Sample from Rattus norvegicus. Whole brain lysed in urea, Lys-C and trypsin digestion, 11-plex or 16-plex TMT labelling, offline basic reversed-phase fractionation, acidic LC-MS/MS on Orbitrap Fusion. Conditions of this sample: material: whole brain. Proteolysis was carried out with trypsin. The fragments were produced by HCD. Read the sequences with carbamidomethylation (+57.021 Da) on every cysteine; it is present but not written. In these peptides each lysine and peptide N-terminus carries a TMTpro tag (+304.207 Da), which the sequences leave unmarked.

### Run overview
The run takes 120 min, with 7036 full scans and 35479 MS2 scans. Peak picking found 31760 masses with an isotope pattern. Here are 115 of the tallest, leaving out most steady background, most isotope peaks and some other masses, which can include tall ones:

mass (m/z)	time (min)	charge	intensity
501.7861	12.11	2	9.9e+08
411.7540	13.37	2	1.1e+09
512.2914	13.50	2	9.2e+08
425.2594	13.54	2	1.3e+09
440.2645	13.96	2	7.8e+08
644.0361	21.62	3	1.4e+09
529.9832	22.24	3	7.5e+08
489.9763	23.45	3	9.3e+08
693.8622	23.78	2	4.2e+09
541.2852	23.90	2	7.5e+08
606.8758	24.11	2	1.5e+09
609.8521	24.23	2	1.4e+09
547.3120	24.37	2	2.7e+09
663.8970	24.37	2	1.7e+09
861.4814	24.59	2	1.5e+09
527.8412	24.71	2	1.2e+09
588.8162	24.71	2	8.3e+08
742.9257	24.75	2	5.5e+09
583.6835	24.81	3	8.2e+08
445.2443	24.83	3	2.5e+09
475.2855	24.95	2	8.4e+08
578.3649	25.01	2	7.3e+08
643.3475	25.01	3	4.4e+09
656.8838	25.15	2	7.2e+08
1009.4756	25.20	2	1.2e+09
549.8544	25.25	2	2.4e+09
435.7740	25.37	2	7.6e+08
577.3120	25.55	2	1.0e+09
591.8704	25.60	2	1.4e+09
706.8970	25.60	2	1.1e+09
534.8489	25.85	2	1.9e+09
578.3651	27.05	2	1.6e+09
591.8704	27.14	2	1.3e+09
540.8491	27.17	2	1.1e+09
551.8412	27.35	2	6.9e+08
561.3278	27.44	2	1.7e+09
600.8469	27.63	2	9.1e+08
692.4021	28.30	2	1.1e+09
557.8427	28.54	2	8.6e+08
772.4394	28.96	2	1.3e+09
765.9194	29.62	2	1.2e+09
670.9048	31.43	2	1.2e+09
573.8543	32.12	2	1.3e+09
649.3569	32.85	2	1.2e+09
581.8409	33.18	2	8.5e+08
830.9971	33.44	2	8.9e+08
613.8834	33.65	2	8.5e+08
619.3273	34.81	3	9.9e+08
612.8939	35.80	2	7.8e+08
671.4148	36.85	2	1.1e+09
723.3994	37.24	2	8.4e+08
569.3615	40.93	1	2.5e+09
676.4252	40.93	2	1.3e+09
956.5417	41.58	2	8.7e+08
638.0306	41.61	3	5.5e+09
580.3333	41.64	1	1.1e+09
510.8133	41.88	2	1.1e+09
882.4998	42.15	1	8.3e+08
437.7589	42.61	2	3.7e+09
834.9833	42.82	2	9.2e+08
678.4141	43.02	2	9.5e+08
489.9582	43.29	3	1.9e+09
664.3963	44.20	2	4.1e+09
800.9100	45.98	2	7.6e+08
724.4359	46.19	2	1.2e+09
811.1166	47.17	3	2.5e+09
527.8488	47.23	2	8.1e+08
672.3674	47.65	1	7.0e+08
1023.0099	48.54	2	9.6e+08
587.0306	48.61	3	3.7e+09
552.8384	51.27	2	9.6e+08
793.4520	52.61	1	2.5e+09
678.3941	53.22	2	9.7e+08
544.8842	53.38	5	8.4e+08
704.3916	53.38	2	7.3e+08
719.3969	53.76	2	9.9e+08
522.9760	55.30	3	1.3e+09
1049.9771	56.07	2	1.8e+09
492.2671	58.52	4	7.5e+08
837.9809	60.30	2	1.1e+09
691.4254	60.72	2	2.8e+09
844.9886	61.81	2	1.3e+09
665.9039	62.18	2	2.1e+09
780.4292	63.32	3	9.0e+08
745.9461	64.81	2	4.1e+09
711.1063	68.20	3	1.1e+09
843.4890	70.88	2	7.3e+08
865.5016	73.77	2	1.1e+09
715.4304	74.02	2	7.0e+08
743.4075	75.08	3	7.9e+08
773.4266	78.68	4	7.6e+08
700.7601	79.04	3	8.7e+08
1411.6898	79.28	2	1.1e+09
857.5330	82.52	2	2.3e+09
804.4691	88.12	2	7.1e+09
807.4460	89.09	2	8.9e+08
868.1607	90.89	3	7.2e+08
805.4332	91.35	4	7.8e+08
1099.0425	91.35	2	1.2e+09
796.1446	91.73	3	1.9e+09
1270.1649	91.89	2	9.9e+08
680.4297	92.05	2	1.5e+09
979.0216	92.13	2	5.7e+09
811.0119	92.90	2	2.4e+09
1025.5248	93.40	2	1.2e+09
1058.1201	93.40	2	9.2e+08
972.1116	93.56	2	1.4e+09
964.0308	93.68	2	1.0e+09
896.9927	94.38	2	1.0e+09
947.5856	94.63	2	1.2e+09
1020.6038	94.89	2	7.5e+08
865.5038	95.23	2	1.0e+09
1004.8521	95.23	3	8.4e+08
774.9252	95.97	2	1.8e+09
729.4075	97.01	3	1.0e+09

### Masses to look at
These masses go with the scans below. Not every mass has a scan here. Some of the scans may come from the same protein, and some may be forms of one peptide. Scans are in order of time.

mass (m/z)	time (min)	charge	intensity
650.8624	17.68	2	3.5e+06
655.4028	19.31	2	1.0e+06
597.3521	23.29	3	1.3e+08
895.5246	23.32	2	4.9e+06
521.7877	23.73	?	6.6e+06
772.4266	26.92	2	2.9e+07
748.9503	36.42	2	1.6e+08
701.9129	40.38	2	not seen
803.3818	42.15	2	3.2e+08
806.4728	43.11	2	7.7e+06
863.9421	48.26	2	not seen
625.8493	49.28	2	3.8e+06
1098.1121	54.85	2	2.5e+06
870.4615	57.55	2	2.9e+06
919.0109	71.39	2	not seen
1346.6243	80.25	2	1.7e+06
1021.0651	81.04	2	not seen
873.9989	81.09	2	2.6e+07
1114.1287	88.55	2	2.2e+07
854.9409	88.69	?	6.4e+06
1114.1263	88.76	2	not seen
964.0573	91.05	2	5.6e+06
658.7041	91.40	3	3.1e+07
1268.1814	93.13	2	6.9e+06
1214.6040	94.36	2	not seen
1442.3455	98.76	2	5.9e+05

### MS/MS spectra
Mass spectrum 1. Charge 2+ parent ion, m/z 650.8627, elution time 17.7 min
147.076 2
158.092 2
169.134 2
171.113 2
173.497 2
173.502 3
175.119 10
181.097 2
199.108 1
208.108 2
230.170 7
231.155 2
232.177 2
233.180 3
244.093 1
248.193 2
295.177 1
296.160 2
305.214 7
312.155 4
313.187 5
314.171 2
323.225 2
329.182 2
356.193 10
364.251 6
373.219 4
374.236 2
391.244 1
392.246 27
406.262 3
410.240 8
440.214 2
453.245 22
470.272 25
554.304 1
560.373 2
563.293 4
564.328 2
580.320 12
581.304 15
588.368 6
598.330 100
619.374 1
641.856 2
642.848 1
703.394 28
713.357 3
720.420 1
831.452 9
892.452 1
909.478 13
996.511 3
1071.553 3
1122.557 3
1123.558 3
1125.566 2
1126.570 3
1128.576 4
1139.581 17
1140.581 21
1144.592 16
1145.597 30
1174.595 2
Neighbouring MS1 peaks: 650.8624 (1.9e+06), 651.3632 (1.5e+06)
Candidate: SPVDQPPTR [confident]
Labelled peaks: 175.119 y(1) | 373.219 y(3) | 470.272 y(4) | 598.330 y(5) | 713.357 y(6) | 909.478 y(8) | 392.246 b(1) | 588.368 b(3) | 703.394 b(4) | 831.452 b(5) | 158.092 y(1)-NH3 | 356.193 y(3)-NH3 | 453.245 y(4)-NH3 | 580.320 y(5)-H2O | 581.304 y(5)-NH3 | 892.452 y(8)-NH3 | 364.251 a(1) | 560.373 a(3) | 641.856 precursor-H2O 2+ | 171.113 internal-PT-CO | 181.097 internal-PT-H2O | 199.108 internal-PT | 244.093 internal-DQ | 296.160 internal-PPT | 312.155 internal-PVD | 440.214 internal-PVDQ | 305.214 intact tag

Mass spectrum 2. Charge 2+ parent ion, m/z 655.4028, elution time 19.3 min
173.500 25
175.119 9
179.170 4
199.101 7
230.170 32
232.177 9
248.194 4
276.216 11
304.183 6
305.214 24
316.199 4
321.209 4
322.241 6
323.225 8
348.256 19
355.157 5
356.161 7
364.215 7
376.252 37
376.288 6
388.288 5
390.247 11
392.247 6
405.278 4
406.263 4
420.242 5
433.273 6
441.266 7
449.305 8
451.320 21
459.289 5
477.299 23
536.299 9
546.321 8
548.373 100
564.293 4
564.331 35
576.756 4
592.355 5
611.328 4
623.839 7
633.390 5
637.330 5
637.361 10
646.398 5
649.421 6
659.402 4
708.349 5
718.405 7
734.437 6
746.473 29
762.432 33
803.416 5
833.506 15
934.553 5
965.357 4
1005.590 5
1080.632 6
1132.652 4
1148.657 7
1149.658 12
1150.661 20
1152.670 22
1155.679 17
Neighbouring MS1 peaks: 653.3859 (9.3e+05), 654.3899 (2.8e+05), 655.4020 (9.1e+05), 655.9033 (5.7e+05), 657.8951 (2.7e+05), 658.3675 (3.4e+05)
Candidate: ATSPTPK [confident]
Labelled peaks: 451.320 y(1) | 548.373 y(2) | 649.421 y(3) | 746.473 y(4) | 833.506 y(5) | 934.553 y(6) | 376.252 b(1) | 477.299 b(2) | 564.331 b(3) | 762.432 b(5) | 459.289 b(2)-H2O | 546.321 b(3)-H2O | 348.256 a(1) | 449.305 a(2) | 734.437 a(5) | 646.398 precursor-H2O 2+ | 305.214 intact tag

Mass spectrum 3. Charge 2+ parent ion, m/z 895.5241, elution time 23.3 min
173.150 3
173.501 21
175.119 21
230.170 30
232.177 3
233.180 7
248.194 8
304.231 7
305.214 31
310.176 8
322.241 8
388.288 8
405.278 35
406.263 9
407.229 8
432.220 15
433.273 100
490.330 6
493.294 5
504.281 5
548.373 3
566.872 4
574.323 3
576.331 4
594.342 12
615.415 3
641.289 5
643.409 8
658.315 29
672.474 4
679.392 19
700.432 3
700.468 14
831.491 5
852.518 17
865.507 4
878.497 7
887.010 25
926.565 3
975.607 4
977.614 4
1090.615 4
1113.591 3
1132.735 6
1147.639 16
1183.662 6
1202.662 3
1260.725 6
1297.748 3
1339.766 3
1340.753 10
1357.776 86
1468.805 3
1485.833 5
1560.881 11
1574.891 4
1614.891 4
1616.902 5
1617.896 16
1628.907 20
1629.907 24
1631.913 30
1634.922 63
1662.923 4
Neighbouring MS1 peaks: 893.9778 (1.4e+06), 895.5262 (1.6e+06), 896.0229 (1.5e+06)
Candidate: QPLGKPEQER [confident]
Labelled peaks: 175.119 y(1) | 432.220 y(3) | 658.315 y(5) | 1090.615 y(6) | 1147.639 y(7) | 574.323 y(7) 2+ | 1260.725 y(8) | 1357.776 y(9) | 679.392 y(9) 2+ | 433.273 b(1) | 643.409 b(3) | 700.432 b(4) | 1132.735 b(5) | 566.872 b(5) 2+ | 641.289 y(5)-NH3 | 1339.766 y(9)-H2O | 1340.753 y(9)-NH3 | 405.278 a(1) | 615.415 a(3) | 887.010 precursor-NH3 2+ | 490.330 internal-GK | 700.468 internal-PLGK | 926.565 internal-PLGKPE | 305.214 intact tag

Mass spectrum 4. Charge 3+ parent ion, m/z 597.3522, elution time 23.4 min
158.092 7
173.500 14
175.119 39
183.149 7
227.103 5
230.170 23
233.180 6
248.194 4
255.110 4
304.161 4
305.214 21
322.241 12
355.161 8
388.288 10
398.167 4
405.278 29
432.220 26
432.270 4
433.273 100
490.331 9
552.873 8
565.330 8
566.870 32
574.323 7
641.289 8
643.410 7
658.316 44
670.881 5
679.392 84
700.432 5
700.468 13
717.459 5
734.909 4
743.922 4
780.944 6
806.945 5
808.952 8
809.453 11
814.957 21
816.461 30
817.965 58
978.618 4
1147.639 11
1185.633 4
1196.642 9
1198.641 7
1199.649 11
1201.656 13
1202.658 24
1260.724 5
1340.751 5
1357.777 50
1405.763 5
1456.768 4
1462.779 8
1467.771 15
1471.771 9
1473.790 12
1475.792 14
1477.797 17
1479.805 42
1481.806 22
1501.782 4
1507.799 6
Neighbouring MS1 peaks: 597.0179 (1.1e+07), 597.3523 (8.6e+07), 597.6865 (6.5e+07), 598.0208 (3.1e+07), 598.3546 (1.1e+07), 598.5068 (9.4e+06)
The same neutral mass as scan 3, in a different charge state and at about the same time. The peaks in common include scan 3's y(1), y(3), y(5), y(7), y(7) 2+, y(8), y(9) and y(9) 2+.
Candidate: QPLGKPEQER [confident]
Labelled peaks: 175.119 y(1) | 304.161 y(2) | 432.220 y(3) | 658.316 y(5) | 1147.639 y(7) | 574.323 y(7) 2+ | 1260.724 y(8) | 1357.777 y(9) | 679.392 y(9) 2+ | 433.273 b(1) | 643.410 b(3) | 700.432 b(4) | 566.870 b(5) 2+ | 158.092 y(1)-NH3 | 641.289 y(5)-NH3 | 1340.751 y(9)-NH3 | 670.881 y(9)-NH3 2+ | 405.278 a(1) | 227.103 internal-PE | 355.161 internal-PEQ | 490.331 internal-GK | 700.468 internal-PLGK | 305.214 intact tag

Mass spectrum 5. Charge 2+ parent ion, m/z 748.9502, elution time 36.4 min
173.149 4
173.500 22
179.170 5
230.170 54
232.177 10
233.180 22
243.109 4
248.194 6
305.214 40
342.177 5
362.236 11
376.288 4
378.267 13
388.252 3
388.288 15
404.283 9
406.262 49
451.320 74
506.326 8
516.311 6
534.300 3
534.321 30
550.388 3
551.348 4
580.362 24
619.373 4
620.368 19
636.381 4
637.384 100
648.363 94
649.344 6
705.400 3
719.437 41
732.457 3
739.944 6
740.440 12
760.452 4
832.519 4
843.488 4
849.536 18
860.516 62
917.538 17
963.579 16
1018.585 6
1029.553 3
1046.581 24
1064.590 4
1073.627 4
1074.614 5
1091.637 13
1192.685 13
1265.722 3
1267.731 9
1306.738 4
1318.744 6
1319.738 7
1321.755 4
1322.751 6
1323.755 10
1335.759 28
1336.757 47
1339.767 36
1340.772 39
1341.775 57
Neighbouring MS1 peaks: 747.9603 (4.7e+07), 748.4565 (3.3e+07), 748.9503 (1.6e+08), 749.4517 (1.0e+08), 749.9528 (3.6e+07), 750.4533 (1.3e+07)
Candidate: TQNVLGEK [confident]
Labelled peaks: 451.320 y(1) | 580.362 y(2) | 637.384 y(3) | 849.536 y(5) | 963.579 y(6) | 1091.637 y(7) | 406.262 b(1) | 534.321 b(2) | 648.363 b(3) | 860.516 b(5) | 917.538 b(6) | 1046.581 b(7) | 619.373 y(3)-H2O | 732.457 y(4)-H2O | 1073.627 y(7)-H2O | 1074.614 y(7)-NH3 | 516.311 b(2)-H2O | 843.488 b(5)-NH3 | 1029.553 b(7)-NH3 | 378.267 a(1) | 506.326 a(2) | 620.368 a(3) | 832.519 a(5) | 1018.585 a(7) | 739.944 precursor-H2O 2+ | 740.440 precursor-NH3 2+ | 243.109 internal-QN | 342.177 internal-QNV | 305.214 intact tag

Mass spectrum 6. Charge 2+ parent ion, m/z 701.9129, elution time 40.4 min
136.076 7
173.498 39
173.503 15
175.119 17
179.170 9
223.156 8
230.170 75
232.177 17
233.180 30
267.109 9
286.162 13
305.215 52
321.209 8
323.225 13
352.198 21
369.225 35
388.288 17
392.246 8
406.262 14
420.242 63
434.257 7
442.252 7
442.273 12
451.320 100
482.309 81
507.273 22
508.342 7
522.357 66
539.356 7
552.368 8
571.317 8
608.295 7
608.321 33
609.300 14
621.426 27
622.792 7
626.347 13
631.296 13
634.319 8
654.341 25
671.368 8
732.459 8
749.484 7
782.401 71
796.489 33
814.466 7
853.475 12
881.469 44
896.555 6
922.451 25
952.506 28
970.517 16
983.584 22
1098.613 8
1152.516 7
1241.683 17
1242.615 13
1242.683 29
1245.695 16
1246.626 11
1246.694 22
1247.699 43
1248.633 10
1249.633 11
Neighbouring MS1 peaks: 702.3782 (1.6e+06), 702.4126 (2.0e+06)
Candidate: DSFQVAK [confident]
Labelled peaks: 451.320 y(1) | 522.357 y(2) | 621.426 y(3) | 749.484 y(4) | 896.555 y(5) | 983.584 y(6) | 420.242 b(1) | 507.273 b(2) | 654.341 b(3) | 782.401 b(4) | 881.469 b(5) | 952.506 b(6) | 732.459 y(4)-NH3 | 392.246 a(1) | 626.347 a(3) | 853.475 a(5) | 305.215 intact tag

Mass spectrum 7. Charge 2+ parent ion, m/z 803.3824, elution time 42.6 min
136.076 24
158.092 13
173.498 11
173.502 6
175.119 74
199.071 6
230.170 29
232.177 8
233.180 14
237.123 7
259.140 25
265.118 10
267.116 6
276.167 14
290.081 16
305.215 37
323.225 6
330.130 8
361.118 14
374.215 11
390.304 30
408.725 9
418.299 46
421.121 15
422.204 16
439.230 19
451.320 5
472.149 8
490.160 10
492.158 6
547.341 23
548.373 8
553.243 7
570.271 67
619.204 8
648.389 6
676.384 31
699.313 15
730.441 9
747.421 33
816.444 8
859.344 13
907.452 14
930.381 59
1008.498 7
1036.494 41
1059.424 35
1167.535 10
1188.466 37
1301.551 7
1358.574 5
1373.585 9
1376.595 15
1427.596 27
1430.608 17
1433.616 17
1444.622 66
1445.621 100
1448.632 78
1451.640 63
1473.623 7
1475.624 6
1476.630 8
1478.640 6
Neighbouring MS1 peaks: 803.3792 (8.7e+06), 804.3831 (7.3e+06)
Candidate: IEEACEMYTR [confident]
Labelled peaks: 175.119 y(1) | 276.167 y(2) | 439.230 y(3) | 570.271 y(4) | 699.313 y(5) | 859.344 y(6) | 930.381 y(7) | 1059.424 y(8) | 1188.466 y(9) | 418.299 b(1) | 547.341 b(2) | 676.384 b(3) | 747.421 b(4) | 907.452 b(5) | 1036.494 b(6) | 1167.535 b(7) | 158.092 y(1)-NH3 | 259.140 y(2)-NH3 | 422.204 y(3)-NH3 | 553.243 y(4)-NH3 | 390.304 a(1) | 648.389 a(3) | 1008.498 a(6) | 237.123 internal-YT-CO | 265.118 internal-YT | 290.081 internal-CE | 330.130 internal-EEA | 361.118 internal-EAC | 421.121 internal-CEM | 490.160 internal-EEAC | 492.158 internal-ACEM | 136.076 imm(Y) | 305.215 intact tag

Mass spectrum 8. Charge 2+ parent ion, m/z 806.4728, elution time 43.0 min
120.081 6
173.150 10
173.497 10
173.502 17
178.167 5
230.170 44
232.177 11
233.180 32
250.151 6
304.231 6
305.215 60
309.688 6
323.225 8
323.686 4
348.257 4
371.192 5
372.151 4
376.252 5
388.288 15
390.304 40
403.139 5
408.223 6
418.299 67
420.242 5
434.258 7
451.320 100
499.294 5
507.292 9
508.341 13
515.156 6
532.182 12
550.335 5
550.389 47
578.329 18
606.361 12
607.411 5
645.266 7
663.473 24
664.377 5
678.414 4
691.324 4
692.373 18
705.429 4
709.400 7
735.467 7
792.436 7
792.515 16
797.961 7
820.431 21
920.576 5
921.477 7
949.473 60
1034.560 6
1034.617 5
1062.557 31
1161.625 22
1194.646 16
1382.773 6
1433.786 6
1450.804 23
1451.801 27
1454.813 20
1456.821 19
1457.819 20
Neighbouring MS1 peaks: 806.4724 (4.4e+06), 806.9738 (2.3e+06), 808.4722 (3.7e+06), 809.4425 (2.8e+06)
Candidate: ICNQEIVK [confident]
Labelled peaks: 451.320 y(1) | 550.389 y(2) | 663.473 y(3) | 792.515 y(4) | 920.576 y(5) | 1034.617 y(6) | 1194.646 y(7) | 418.299 b(1) | 578.329 b(2) | 692.373 b(3) | 820.431 b(4) | 949.473 b(5) | 1062.557 b(6) | 1161.625 b(7) | 390.304 a(1) | 550.335 a(2) | 664.377 a(3) | 792.436 a(4) | 921.477 a(5) | 1034.560 a(6) | 797.961 precursor-NH3 2+ | 371.192 internal-QEI | 372.151 internal-NQE | 403.139 internal-CNQ | 532.182 internal-CNQE | 305.215 intact tag

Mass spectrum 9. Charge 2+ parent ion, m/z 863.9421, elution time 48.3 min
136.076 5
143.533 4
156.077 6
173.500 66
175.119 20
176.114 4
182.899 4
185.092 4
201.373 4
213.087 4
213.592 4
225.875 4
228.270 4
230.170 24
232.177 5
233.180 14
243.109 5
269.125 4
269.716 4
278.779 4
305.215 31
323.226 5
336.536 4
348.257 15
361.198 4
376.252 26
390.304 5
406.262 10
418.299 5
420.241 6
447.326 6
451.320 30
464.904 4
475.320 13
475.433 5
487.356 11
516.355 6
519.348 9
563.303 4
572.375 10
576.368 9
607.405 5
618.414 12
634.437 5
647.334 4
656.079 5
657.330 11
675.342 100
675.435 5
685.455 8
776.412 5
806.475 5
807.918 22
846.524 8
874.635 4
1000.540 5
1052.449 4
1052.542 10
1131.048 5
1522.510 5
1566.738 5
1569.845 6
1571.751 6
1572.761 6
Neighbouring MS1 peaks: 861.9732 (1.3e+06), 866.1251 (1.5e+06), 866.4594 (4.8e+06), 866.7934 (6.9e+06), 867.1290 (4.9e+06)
Candidate: AVTVMMDPSSTQR [confident]
Labelled peaks: 175.119 y(1) | 675.342 y(6) | 1052.449 y(9) | 376.252 b(1) | 475.320 b(2) | 576.368 b(3) | 675.435 b(4) | 806.475 b(5) | 1052.542 b(7) | 657.330 y(6)-H2O | 348.257 a(1) | 447.326 a(2) | 305.215 intact tag

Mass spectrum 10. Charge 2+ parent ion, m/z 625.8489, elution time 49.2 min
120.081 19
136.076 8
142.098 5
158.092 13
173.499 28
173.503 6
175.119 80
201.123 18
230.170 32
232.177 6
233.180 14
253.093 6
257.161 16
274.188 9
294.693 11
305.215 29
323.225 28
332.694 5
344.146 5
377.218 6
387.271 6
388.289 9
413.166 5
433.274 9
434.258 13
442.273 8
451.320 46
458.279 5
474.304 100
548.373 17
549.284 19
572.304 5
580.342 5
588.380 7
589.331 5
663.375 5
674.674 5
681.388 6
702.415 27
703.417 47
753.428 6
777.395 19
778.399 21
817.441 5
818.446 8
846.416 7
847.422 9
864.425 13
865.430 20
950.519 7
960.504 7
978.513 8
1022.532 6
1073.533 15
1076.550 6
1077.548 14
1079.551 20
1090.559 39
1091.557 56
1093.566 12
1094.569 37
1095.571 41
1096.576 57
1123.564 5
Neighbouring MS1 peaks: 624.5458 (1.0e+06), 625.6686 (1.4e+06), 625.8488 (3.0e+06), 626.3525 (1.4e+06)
Candidate: EDLDSLVR [confident]
Labelled peaks: 175.119 y(1) | 274.188 y(2) | 387.271 y(3) | 474.304 y(4) | 589.331 y(5) | 702.415 y(6) | 817.441 y(7) | 434.258 b(1) | 549.284 b(2) | 777.395 b(4) | 864.425 b(5) | 158.092 y(1)-NH3 | 257.161 y(2)-NH3 | 572.304 y(5)-NH3 | 846.416 b(5)-H2O | 344.146 internal-DLD | 305.215 intact tag

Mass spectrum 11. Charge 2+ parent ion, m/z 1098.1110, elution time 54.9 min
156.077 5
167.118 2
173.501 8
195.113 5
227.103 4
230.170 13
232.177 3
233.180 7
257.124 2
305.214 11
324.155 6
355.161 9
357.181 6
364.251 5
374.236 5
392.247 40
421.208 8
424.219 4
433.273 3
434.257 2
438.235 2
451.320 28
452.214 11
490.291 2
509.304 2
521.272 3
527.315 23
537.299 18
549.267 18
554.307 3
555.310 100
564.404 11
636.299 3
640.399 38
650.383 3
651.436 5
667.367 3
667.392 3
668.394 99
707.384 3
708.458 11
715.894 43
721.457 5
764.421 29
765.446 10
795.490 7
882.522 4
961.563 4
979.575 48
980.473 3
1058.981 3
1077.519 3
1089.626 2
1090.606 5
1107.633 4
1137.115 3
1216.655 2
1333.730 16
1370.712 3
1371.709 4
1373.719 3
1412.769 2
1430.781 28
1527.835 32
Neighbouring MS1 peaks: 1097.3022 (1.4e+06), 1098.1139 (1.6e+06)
Candidate: SYLPPPEQPSSGSLK [confident]
Labelled peaks: 451.320 y(1) | 564.404 y(2) | 651.436 y(3) | 708.458 y(4) | 795.490 y(5) | 882.522 y(6) | 979.575 y(7) | 490.291 y(7) 2+ | 1107.633 y(8) | 1333.730 y(10) | 667.367 y(10) 2+ | 1430.781 y(11) | 715.894 y(11) 2+ | 1527.835 y(12) | 764.421 y(12) 2+ | 392.247 b(1) | 555.310 b(2) | 668.394 b(3) | 765.446 b(4) | 1216.655 b(8) | 961.563 y(7)-H2O | 1089.626 y(8)-H2O | 1090.606 y(8)-NH3 | 1412.769 y(11)-H2O | 707.384 y(11)-NH3 2+ | 537.299 b(2)-H2O | 650.383 b(3)-H2O | 364.251 a(1) | 527.315 a(2) | 640.399 a(3) | 167.118 internal-PP-CO | 195.113 internal-PP | 227.103 internal-PE | 324.155 internal-PPE | 355.161 internal-PEQ | 421.208 internal-PPPE | 452.214 internal-PPEQ | 549.267 internal-PPPEQ | 636.299 internal-PPEQPS | 305.214 intact tag

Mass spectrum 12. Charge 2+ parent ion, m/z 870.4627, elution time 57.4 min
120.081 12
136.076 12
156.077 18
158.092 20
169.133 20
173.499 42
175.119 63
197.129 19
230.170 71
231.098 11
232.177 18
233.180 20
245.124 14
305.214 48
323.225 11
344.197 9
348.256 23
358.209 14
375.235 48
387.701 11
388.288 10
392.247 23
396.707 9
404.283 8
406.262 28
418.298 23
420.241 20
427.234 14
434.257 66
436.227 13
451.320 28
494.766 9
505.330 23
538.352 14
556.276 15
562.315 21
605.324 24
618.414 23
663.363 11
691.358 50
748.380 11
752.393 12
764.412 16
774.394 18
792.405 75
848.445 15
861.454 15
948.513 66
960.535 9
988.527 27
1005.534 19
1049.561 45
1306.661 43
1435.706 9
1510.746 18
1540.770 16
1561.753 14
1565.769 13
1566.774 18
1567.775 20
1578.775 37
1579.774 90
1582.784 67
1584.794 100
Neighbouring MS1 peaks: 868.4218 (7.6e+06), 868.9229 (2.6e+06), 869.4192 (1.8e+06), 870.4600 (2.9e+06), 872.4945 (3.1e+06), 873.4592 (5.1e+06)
Candidate: EQETPVFTELSR [confident]
Labelled peaks: 175.119 y(1) | 375.235 y(3) | 605.324 y(5) | 752.393 y(6) | 948.513 y(8) | 1049.561 y(9) | 1306.661 y(11) | 434.257 b(1) | 562.315 b(2) | 691.358 b(3) | 792.405 b(4) | 988.527 b(6) | 158.092 y(1)-NH3 | 245.124 y(2)-NH3 | 358.209 y(3)-NH3 | 774.394 b(4)-H2O | 406.262 a(1) | 663.363 a(3) | 764.412 a(4) | 960.535 a(6) | 861.454 precursor-H2O 2+ | 344.197 internal-PVF | 120.081 imm(F) | 305.214 intact tag

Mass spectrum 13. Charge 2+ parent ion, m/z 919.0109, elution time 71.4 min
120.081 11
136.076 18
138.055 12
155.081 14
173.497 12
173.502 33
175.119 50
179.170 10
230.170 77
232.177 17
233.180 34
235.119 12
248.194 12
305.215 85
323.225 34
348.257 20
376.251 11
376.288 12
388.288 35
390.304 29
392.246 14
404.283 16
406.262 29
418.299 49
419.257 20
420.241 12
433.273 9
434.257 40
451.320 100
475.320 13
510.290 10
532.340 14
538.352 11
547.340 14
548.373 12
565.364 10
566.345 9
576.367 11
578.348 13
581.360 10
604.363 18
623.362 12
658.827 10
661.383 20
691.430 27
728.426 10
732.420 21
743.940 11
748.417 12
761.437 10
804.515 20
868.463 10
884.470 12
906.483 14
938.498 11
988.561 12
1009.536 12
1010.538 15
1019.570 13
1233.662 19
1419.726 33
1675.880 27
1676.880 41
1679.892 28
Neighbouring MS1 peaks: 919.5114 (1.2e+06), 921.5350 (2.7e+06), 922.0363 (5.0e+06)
Candidate: IGEGSTGIVCIATVR [confident]
Labelled peaks: 175.119 y(1) | 988.561 y(9) | 1233.662 y(12) | 1419.726 y(14) | 418.299 b(1) | 475.320 b(2) | 604.363 b(3) | 661.383 b(4) | 748.417 b(5) | 906.483 b(7) | 1019.570 b(8) | 390.304 a(1) | 576.367 a(3) | 305.215 intact tag

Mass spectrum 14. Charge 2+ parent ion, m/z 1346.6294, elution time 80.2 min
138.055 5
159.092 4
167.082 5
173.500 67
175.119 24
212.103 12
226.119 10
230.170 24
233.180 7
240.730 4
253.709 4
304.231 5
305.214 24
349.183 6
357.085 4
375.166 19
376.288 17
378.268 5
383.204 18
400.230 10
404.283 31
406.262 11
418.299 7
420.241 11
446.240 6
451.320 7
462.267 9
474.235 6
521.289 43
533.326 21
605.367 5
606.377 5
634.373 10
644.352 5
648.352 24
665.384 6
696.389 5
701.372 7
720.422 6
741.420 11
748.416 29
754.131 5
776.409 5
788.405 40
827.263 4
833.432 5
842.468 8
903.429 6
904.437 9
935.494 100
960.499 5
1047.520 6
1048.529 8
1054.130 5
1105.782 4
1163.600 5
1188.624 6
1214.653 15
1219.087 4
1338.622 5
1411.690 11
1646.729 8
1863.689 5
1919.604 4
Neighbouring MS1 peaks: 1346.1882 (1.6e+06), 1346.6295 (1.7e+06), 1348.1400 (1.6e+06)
Candidate: VEDQGVDYTWYEDSGPFPQR [confident]
Labelled peaks: 175.119 y(1) | 400.230 y(3) | 644.352 y(5) | 701.372 y(6) | 788.405 y(7) | 903.429 y(8) | 404.283 b(1) | 533.326 b(2) | 648.352 b(3) | 776.409 b(4) | 833.432 b(5) | 1047.520 b(7) | 383.204 y(3)-NH3 | 376.288 a(1) | 748.416 a(4) | 159.092 imm(W) | 305.214 intact tag | 1048.529 b(7) isotope

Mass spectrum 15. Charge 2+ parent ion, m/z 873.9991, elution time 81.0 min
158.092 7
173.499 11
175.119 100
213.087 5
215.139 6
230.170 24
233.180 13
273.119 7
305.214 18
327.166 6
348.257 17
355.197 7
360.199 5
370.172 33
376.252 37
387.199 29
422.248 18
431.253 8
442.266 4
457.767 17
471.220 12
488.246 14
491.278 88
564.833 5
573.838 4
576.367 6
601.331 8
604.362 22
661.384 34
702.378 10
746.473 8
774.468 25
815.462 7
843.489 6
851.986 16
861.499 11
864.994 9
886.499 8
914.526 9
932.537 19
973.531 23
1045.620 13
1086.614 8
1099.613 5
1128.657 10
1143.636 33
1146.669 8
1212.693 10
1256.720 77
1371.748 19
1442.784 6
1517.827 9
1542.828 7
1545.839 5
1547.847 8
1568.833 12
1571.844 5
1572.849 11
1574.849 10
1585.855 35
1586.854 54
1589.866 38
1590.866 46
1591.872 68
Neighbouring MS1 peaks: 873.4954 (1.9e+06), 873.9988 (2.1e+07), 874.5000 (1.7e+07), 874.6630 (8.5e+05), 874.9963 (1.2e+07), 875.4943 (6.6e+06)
Candidate: ADIGISALTITPDR [confident]
Labelled peaks: 175.119 y(1) | 387.199 y(3) | 488.246 y(4) | 601.331 y(5) | 702.378 y(6) | 815.462 y(7) | 886.499 y(8) | 973.531 y(9) | 1086.614 y(10) | 1143.636 y(11) | 1256.720 y(12) | 1371.748 y(13) | 376.252 b(1) | 491.278 b(2) | 604.362 b(3) | 661.384 b(4) | 774.468 b(5) | 861.499 b(6) | 932.537 b(7) | 1045.620 b(8) | 1146.669 b(9) | 158.092 y(1)-NH3 | 273.119 y(2)-NH3 | 370.172 y(3)-NH3 | 471.220 y(4)-NH3 | 843.489 b(6)-H2O | 914.526 b(7)-H2O | 1128.657 b(9)-H2O | 348.257 a(1) | 576.367 a(3) | 746.473 a(5) | 864.994 precursor-H2O 2+ | 213.087 internal-PD | 215.139 internal-LT | 305.214 intact tag

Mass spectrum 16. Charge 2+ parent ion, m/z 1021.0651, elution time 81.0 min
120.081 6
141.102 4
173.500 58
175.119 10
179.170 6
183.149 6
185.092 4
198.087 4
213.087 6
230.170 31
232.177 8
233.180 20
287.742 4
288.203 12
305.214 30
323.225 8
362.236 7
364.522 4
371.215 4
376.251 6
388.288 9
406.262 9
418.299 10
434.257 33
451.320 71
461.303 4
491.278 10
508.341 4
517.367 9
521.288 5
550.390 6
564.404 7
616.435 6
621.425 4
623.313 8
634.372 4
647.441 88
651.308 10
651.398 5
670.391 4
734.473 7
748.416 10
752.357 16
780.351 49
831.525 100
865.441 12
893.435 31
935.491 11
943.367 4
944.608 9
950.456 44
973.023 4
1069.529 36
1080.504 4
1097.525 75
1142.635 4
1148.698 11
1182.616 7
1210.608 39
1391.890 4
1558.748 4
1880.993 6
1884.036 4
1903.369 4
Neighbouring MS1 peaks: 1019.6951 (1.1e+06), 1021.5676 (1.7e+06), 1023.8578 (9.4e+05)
Candidate: EGCEIGFIPSPVK [confident]
Labelled peaks: 451.320 y(1) | 550.390 y(2) | 647.441 y(3) | 734.473 y(4) | 831.525 y(5) | 944.608 y(6) | 1148.698 y(8) | 434.257 b(1) | 491.278 b(2) | 651.308 b(3) | 780.351 b(4) | 893.435 b(5) | 950.456 b(6) | 1097.525 b(7) | 1210.608 b(8) | 406.262 a(1) | 623.313 a(3) | 752.357 a(4) | 865.441 a(5) | 1069.529 a(7) | 1182.616 a(8) | 185.092 internal-PS | 120.081 imm(F) | 305.214 intact tag

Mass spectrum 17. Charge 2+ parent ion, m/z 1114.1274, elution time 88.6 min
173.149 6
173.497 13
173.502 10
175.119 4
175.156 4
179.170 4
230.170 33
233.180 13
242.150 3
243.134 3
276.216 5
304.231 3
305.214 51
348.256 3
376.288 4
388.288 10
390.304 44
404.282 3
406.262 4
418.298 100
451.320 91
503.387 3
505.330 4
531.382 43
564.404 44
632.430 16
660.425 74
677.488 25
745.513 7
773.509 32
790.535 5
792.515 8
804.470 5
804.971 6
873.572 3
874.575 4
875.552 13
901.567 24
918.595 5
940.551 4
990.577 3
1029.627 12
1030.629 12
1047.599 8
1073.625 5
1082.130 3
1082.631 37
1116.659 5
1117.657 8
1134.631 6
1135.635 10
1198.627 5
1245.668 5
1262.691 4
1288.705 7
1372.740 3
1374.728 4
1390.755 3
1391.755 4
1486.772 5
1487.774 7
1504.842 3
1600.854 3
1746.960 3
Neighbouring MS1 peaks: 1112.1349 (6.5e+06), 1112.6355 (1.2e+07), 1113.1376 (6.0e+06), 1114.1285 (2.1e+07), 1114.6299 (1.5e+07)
Candidate: ILELQQSGDM(ox)DILK [confident]
Labelled peaks: 451.320 y(1) | 564.404 y(2) | 677.488 y(3) | 792.515 y(4) | 1198.627 y(8) | 418.298 b(1) | 531.382 b(2) | 660.425 b(3) | 773.509 b(4) | 901.567 b(5) | 1029.627 b(6) | 1116.659 b(7) | 1288.705 b(9) | 875.552 y(5)-CH4SO | 990.577 y(6)-CH4SO | 1047.599 y(7)-CH4SO | 1134.631 y(8)-CH4SO | 1262.691 y(9)-CH4SO | 1390.755 y(10)-CH4SO | 1486.772 b(11)-CH4SO | 390.304 a(1) | 503.387 a(2) | 632.430 a(3) | 745.513 a(4) | 873.572 a(5) | 1082.130 precursor-CH4SO 2+ | 242.150 internal-LQ | 243.134 internal-LE | 305.214 intact tag | 1030.629 b(6) isotope | 1391.755 y(10)-CH4SO isotope | 1487.774 b(11)-CH4SO isotope

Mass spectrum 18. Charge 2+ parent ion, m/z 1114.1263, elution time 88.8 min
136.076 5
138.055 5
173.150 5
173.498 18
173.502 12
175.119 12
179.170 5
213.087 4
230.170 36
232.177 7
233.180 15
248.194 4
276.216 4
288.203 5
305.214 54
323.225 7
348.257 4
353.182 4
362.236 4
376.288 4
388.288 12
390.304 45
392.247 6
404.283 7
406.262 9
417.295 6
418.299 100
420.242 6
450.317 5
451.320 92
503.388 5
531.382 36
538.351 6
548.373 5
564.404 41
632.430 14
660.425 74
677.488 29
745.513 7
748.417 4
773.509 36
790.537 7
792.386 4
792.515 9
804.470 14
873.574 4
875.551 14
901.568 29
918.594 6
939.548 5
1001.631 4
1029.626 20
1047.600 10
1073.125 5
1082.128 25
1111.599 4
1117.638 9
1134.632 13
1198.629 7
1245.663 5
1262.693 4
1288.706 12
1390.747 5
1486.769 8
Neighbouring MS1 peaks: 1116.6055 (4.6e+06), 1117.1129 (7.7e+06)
The same precursor as scan 17 and at about the same time. The peaks in common include scan 17's b(5), b(6), b(9), y(1), y(2), y(3), y(4) and y(8).
Candidate: ILELQQSGDM(ox)DILK [confident]
Labelled peaks: 451.320 y(1) | 564.404 y(2) | 677.488 y(3) | 792.515 y(4) | 939.548 y(5) | 1111.599 y(7) | 1198.629 y(8) | 418.299 b(1) | 531.382 b(2) | 660.425 b(3) | 773.509 b(4) | 901.568 b(5) | 1029.626 b(6) | 1288.706 b(9) | 875.551 y(5)-CH4SO | 1047.600 y(7)-CH4SO | 1134.632 y(8)-CH4SO | 1262.693 y(9)-CH4SO | 1390.747 y(10)-CH4SO | 1486.769 b(11)-CH4SO | 390.304 a(1) | 503.388 a(2) | 632.430 a(3) | 745.513 a(4) | 873.574 a(5) | 1001.631 a(6) | 1082.128 precursor-CH4SO 2+ | 305.214 intact tag

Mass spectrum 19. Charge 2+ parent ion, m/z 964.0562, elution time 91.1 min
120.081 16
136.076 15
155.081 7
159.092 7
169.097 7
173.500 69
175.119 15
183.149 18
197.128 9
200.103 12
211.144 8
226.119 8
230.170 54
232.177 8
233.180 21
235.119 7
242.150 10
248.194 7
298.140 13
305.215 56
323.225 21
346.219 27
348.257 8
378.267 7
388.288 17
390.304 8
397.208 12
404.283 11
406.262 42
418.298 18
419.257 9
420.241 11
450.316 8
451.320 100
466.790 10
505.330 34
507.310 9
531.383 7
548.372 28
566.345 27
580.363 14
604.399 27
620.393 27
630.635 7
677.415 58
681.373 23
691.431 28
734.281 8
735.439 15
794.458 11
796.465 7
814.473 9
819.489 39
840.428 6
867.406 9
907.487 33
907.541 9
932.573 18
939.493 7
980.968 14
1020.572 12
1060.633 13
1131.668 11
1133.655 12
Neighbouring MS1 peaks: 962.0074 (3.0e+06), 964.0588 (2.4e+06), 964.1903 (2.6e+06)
Candidate: TVVMGDLLIDDK [confident]
Labelled peaks: 451.320 y(1) | 566.345 y(2) | 681.373 y(3) | 794.458 y(4) | 907.541 y(5) | 406.262 b(1) | 505.330 b(2) | 604.399 b(3) | 735.439 b(4) | 907.487 b(6) | 1020.572 b(7) | 1133.655 b(8) | 378.267 a(1) | 305.215 intact tag

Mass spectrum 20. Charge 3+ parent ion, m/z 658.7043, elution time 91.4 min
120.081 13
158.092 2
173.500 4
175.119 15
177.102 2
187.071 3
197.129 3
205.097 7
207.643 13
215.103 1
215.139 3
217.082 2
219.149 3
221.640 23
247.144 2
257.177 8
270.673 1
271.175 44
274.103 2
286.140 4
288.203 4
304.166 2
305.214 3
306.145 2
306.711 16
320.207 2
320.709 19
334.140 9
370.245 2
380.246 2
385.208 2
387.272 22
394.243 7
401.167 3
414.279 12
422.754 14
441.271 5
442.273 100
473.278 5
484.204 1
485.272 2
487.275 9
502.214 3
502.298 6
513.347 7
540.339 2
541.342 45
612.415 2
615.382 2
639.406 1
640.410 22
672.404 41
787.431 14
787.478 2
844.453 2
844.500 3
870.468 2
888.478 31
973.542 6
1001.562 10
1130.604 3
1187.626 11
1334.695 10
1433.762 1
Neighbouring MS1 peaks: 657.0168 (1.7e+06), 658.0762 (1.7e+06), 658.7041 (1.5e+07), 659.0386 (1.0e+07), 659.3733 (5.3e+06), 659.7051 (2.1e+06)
Candidate: HVVFGEITDGLDVLR [confident]
Labelled peaks: 175.119 y(1) | 288.203 y(2) | 387.272 y(3) | 502.298 y(4) | 615.382 y(5) | 672.404 y(6) | 787.431 y(7) | 888.478 y(8) | 1001.562 y(9) | 1130.604 y(10) | 1187.626 y(11) | 1334.695 y(12) | 1433.762 y(13) | 442.273 b(1) | 221.640 b(1) 2+ | 541.342 b(2) | 271.175 b(2) 2+ | 640.410 b(3) | 320.709 b(3) 2+ | 787.478 b(4) | 394.243 b(4) 2+ | 844.500 b(5) | 422.754 b(5) 2+ | 973.542 b(6) | 487.275 b(6) 2+ | 158.092 y(1)-NH3 | 370.245 y(3)-NH3 | 485.272 y(4)-NH3 | 870.468 y(8)-H2O | 414.279 a(1) | 513.347 a(2) | 612.415 a(3) | 177.102 internal-FG-CO | 187.071 internal-GE | 197.129 internal-IT-H2O | 205.097 internal-FG | 215.103 internal-DV | 215.139 internal-IT | 217.082 internal-TD | 219.149 internal-VF-CO | 247.144 internal-VF | 274.103 internal-TDG | 286.140 internal-DGL | 304.166 internal-VFG | 334.140 internal-FGE | 385.208 internal-GLDV | 401.167 internal-DGLD | 441.271 internal-LDVL | 120.081 imm(F) | 305.214 intact tag

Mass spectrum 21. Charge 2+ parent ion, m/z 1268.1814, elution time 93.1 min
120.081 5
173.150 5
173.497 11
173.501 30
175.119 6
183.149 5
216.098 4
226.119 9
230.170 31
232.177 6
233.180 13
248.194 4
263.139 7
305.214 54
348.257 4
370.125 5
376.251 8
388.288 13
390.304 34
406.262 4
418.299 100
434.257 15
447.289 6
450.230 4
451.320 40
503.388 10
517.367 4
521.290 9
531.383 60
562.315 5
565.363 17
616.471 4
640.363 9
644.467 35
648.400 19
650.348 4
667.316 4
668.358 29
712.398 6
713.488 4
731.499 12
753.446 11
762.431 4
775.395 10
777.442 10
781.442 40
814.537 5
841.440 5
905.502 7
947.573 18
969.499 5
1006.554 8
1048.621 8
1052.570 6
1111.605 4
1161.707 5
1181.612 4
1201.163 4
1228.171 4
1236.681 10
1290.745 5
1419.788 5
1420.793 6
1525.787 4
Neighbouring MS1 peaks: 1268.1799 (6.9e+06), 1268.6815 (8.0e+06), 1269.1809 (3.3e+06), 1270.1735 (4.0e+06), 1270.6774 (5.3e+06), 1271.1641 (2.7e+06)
Candidate: LILSTDTLEEFQEM(ox)NK [confident]
Labelled peaks: 451.320 y(1) | 565.363 y(2) | 712.398 y(3) | 841.440 y(4) | 969.499 y(5) | 418.299 b(1) | 531.383 b(2) | 644.467 b(3) | 731.499 b(4) | 947.573 b(6) | 1048.621 b(7) | 1161.707 b(8) | 1290.745 b(9) | 1419.788 b(10) | 648.400 y(3)-CH4SO | 777.442 y(4)-CH4SO | 905.502 y(5)-CH4SO | 1052.570 y(6)-CH4SO | 1181.612 y(7)-CH4SO | 713.488 b(4)-H2O | 814.537 b(5)-H2O | 390.304 a(1) | 503.388 a(2) | 616.471 a(3) | 120.081 imm(F) | 305.214 intact tag | 1420.793 b(10) isotope

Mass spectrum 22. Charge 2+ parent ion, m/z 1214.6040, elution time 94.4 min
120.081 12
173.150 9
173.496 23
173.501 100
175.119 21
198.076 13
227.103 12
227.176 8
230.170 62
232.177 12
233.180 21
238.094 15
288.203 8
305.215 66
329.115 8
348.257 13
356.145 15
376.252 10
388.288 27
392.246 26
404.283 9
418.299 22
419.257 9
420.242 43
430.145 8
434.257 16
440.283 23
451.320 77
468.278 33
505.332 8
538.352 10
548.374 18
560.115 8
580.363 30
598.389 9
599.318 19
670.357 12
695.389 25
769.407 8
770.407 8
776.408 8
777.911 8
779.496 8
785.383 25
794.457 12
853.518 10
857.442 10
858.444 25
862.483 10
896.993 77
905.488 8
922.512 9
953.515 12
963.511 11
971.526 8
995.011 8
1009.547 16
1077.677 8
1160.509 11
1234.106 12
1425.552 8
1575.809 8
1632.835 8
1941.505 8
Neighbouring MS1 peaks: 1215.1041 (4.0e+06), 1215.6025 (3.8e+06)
Candidate: YMADMNELFSQVDEK [confident]
Labelled peaks: 451.320 y(1) | 580.363 y(2) | 695.389 y(3) | 794.457 y(4) | 922.512 y(5) | 1009.547 y(6) | 468.278 b(1) | 599.318 b(2) | 670.357 b(3) | 785.383 b(4) | 905.488 y(5)-NH3 | 440.283 a(1) | 120.081 imm(F) | 305.215 intact tag

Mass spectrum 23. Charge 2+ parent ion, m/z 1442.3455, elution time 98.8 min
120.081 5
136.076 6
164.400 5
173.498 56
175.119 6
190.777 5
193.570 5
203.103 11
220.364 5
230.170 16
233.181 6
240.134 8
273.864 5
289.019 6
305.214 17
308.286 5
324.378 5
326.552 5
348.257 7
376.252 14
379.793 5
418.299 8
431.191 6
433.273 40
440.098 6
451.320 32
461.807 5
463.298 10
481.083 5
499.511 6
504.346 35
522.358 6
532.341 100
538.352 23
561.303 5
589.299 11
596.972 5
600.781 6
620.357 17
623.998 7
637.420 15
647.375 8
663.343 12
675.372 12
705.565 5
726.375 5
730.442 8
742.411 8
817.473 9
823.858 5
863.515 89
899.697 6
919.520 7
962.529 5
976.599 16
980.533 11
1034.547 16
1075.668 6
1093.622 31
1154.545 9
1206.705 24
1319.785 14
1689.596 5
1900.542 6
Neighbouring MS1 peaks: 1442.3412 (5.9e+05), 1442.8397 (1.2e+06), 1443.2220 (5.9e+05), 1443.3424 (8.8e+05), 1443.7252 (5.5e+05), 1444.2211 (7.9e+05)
Candidate: AGVPTSYLLIPAASYVLPEVSK [confident]
Labelled peaks: 451.320 y(1) | 538.352 y(2) | 637.420 y(3) | 863.515 y(5) | 976.599 y(6) | 1075.668 y(7) | 376.252 b(1) | 433.273 b(2) | 532.341 b(3) | 730.442 b(5) | 817.473 b(6) | 980.533 b(7) | 1093.622 b(8) | 1206.705 b(9) | 1319.785 b(10) | 962.529 b(7)-H2O | 348.257 a(1) | 504.346 a(3) | 240.134 internal-PAA | 589.299 internal-PAASYV | 675.372 internal-PTSYLL | 136.076 imm(Y) | 305.214 intact tag

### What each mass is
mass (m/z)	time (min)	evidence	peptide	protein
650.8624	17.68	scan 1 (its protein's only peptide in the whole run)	SPVDQPPTR	Mrtfb (rests on one peptide)
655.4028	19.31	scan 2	ATSPTPK	Bsn
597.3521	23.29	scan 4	QPLGKPEQER	Bsn
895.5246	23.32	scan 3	QPLGKPEQER	Bsn
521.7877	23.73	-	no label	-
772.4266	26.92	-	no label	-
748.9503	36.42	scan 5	TQNVLGEK	Rps3
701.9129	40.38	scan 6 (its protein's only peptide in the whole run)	DSFQVAK	Plekhh1 (rests on one peptide)
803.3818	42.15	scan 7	IEEACEMYTR	Napb
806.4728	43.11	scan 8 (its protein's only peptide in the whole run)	ICNQEIVK	Bnip1 (rests on one peptide)
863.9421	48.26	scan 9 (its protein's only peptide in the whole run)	AVTVMMDPSSTQR	Xpo5 (rests on one peptide)
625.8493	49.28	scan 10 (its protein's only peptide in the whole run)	EDLDSLVR	Dcxr (rests on one peptide)
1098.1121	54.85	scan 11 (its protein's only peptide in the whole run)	SYLPPPEQPSSGSLK	Rbm26 (rests on one peptide)
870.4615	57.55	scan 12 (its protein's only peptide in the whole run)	EQETPVFTELSR	Kin (rests on one peptide)
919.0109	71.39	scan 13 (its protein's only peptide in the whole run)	IGEGSTGIVCIATVR	Pak4 (rests on one peptide)
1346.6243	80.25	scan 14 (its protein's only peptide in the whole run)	VEDQGVDYTWYEDSGPFPQR	Cd48 (rests on one peptide)
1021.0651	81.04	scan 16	EGCEIGFIPSPVK	Cacnb2
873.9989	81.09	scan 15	ADIGISALTITPDR	Grid2
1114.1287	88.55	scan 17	ILELQQSGDM(ox)DILK	Grid2
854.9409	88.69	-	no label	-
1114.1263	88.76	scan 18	ILELQQSGDM(ox)DILK	Grid2
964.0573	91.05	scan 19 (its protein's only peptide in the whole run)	TVVMGDLLIDDK	Nt5c (rests on one peptide)
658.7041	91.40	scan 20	HVVFGEITDGLDVLR	Ppie
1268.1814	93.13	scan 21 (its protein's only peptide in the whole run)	LILSTDTLEEFQEM(ox)NK	Uqcc2 (rests on one peptide)
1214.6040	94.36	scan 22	YMADMNELFSQVDEK	Stub1
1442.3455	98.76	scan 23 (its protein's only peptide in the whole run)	AGVPTSYLLIPAASYVLPEVSK	Eif2b4 (rests on one peptide)

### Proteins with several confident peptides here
- Scans 2, 3 and 4: 2 peptides of Protein bassoon (Bsn, O88778). These scans cover residues 88-94 and 253-262 of its 3938 residues.
- Scans 15, 17 and 18: 2 peptides of Glutamate receptor ionotropic, delta-2 (Grid2, Q63226). These scans cover residues 517-530 and 788-801 of its 1007 residues.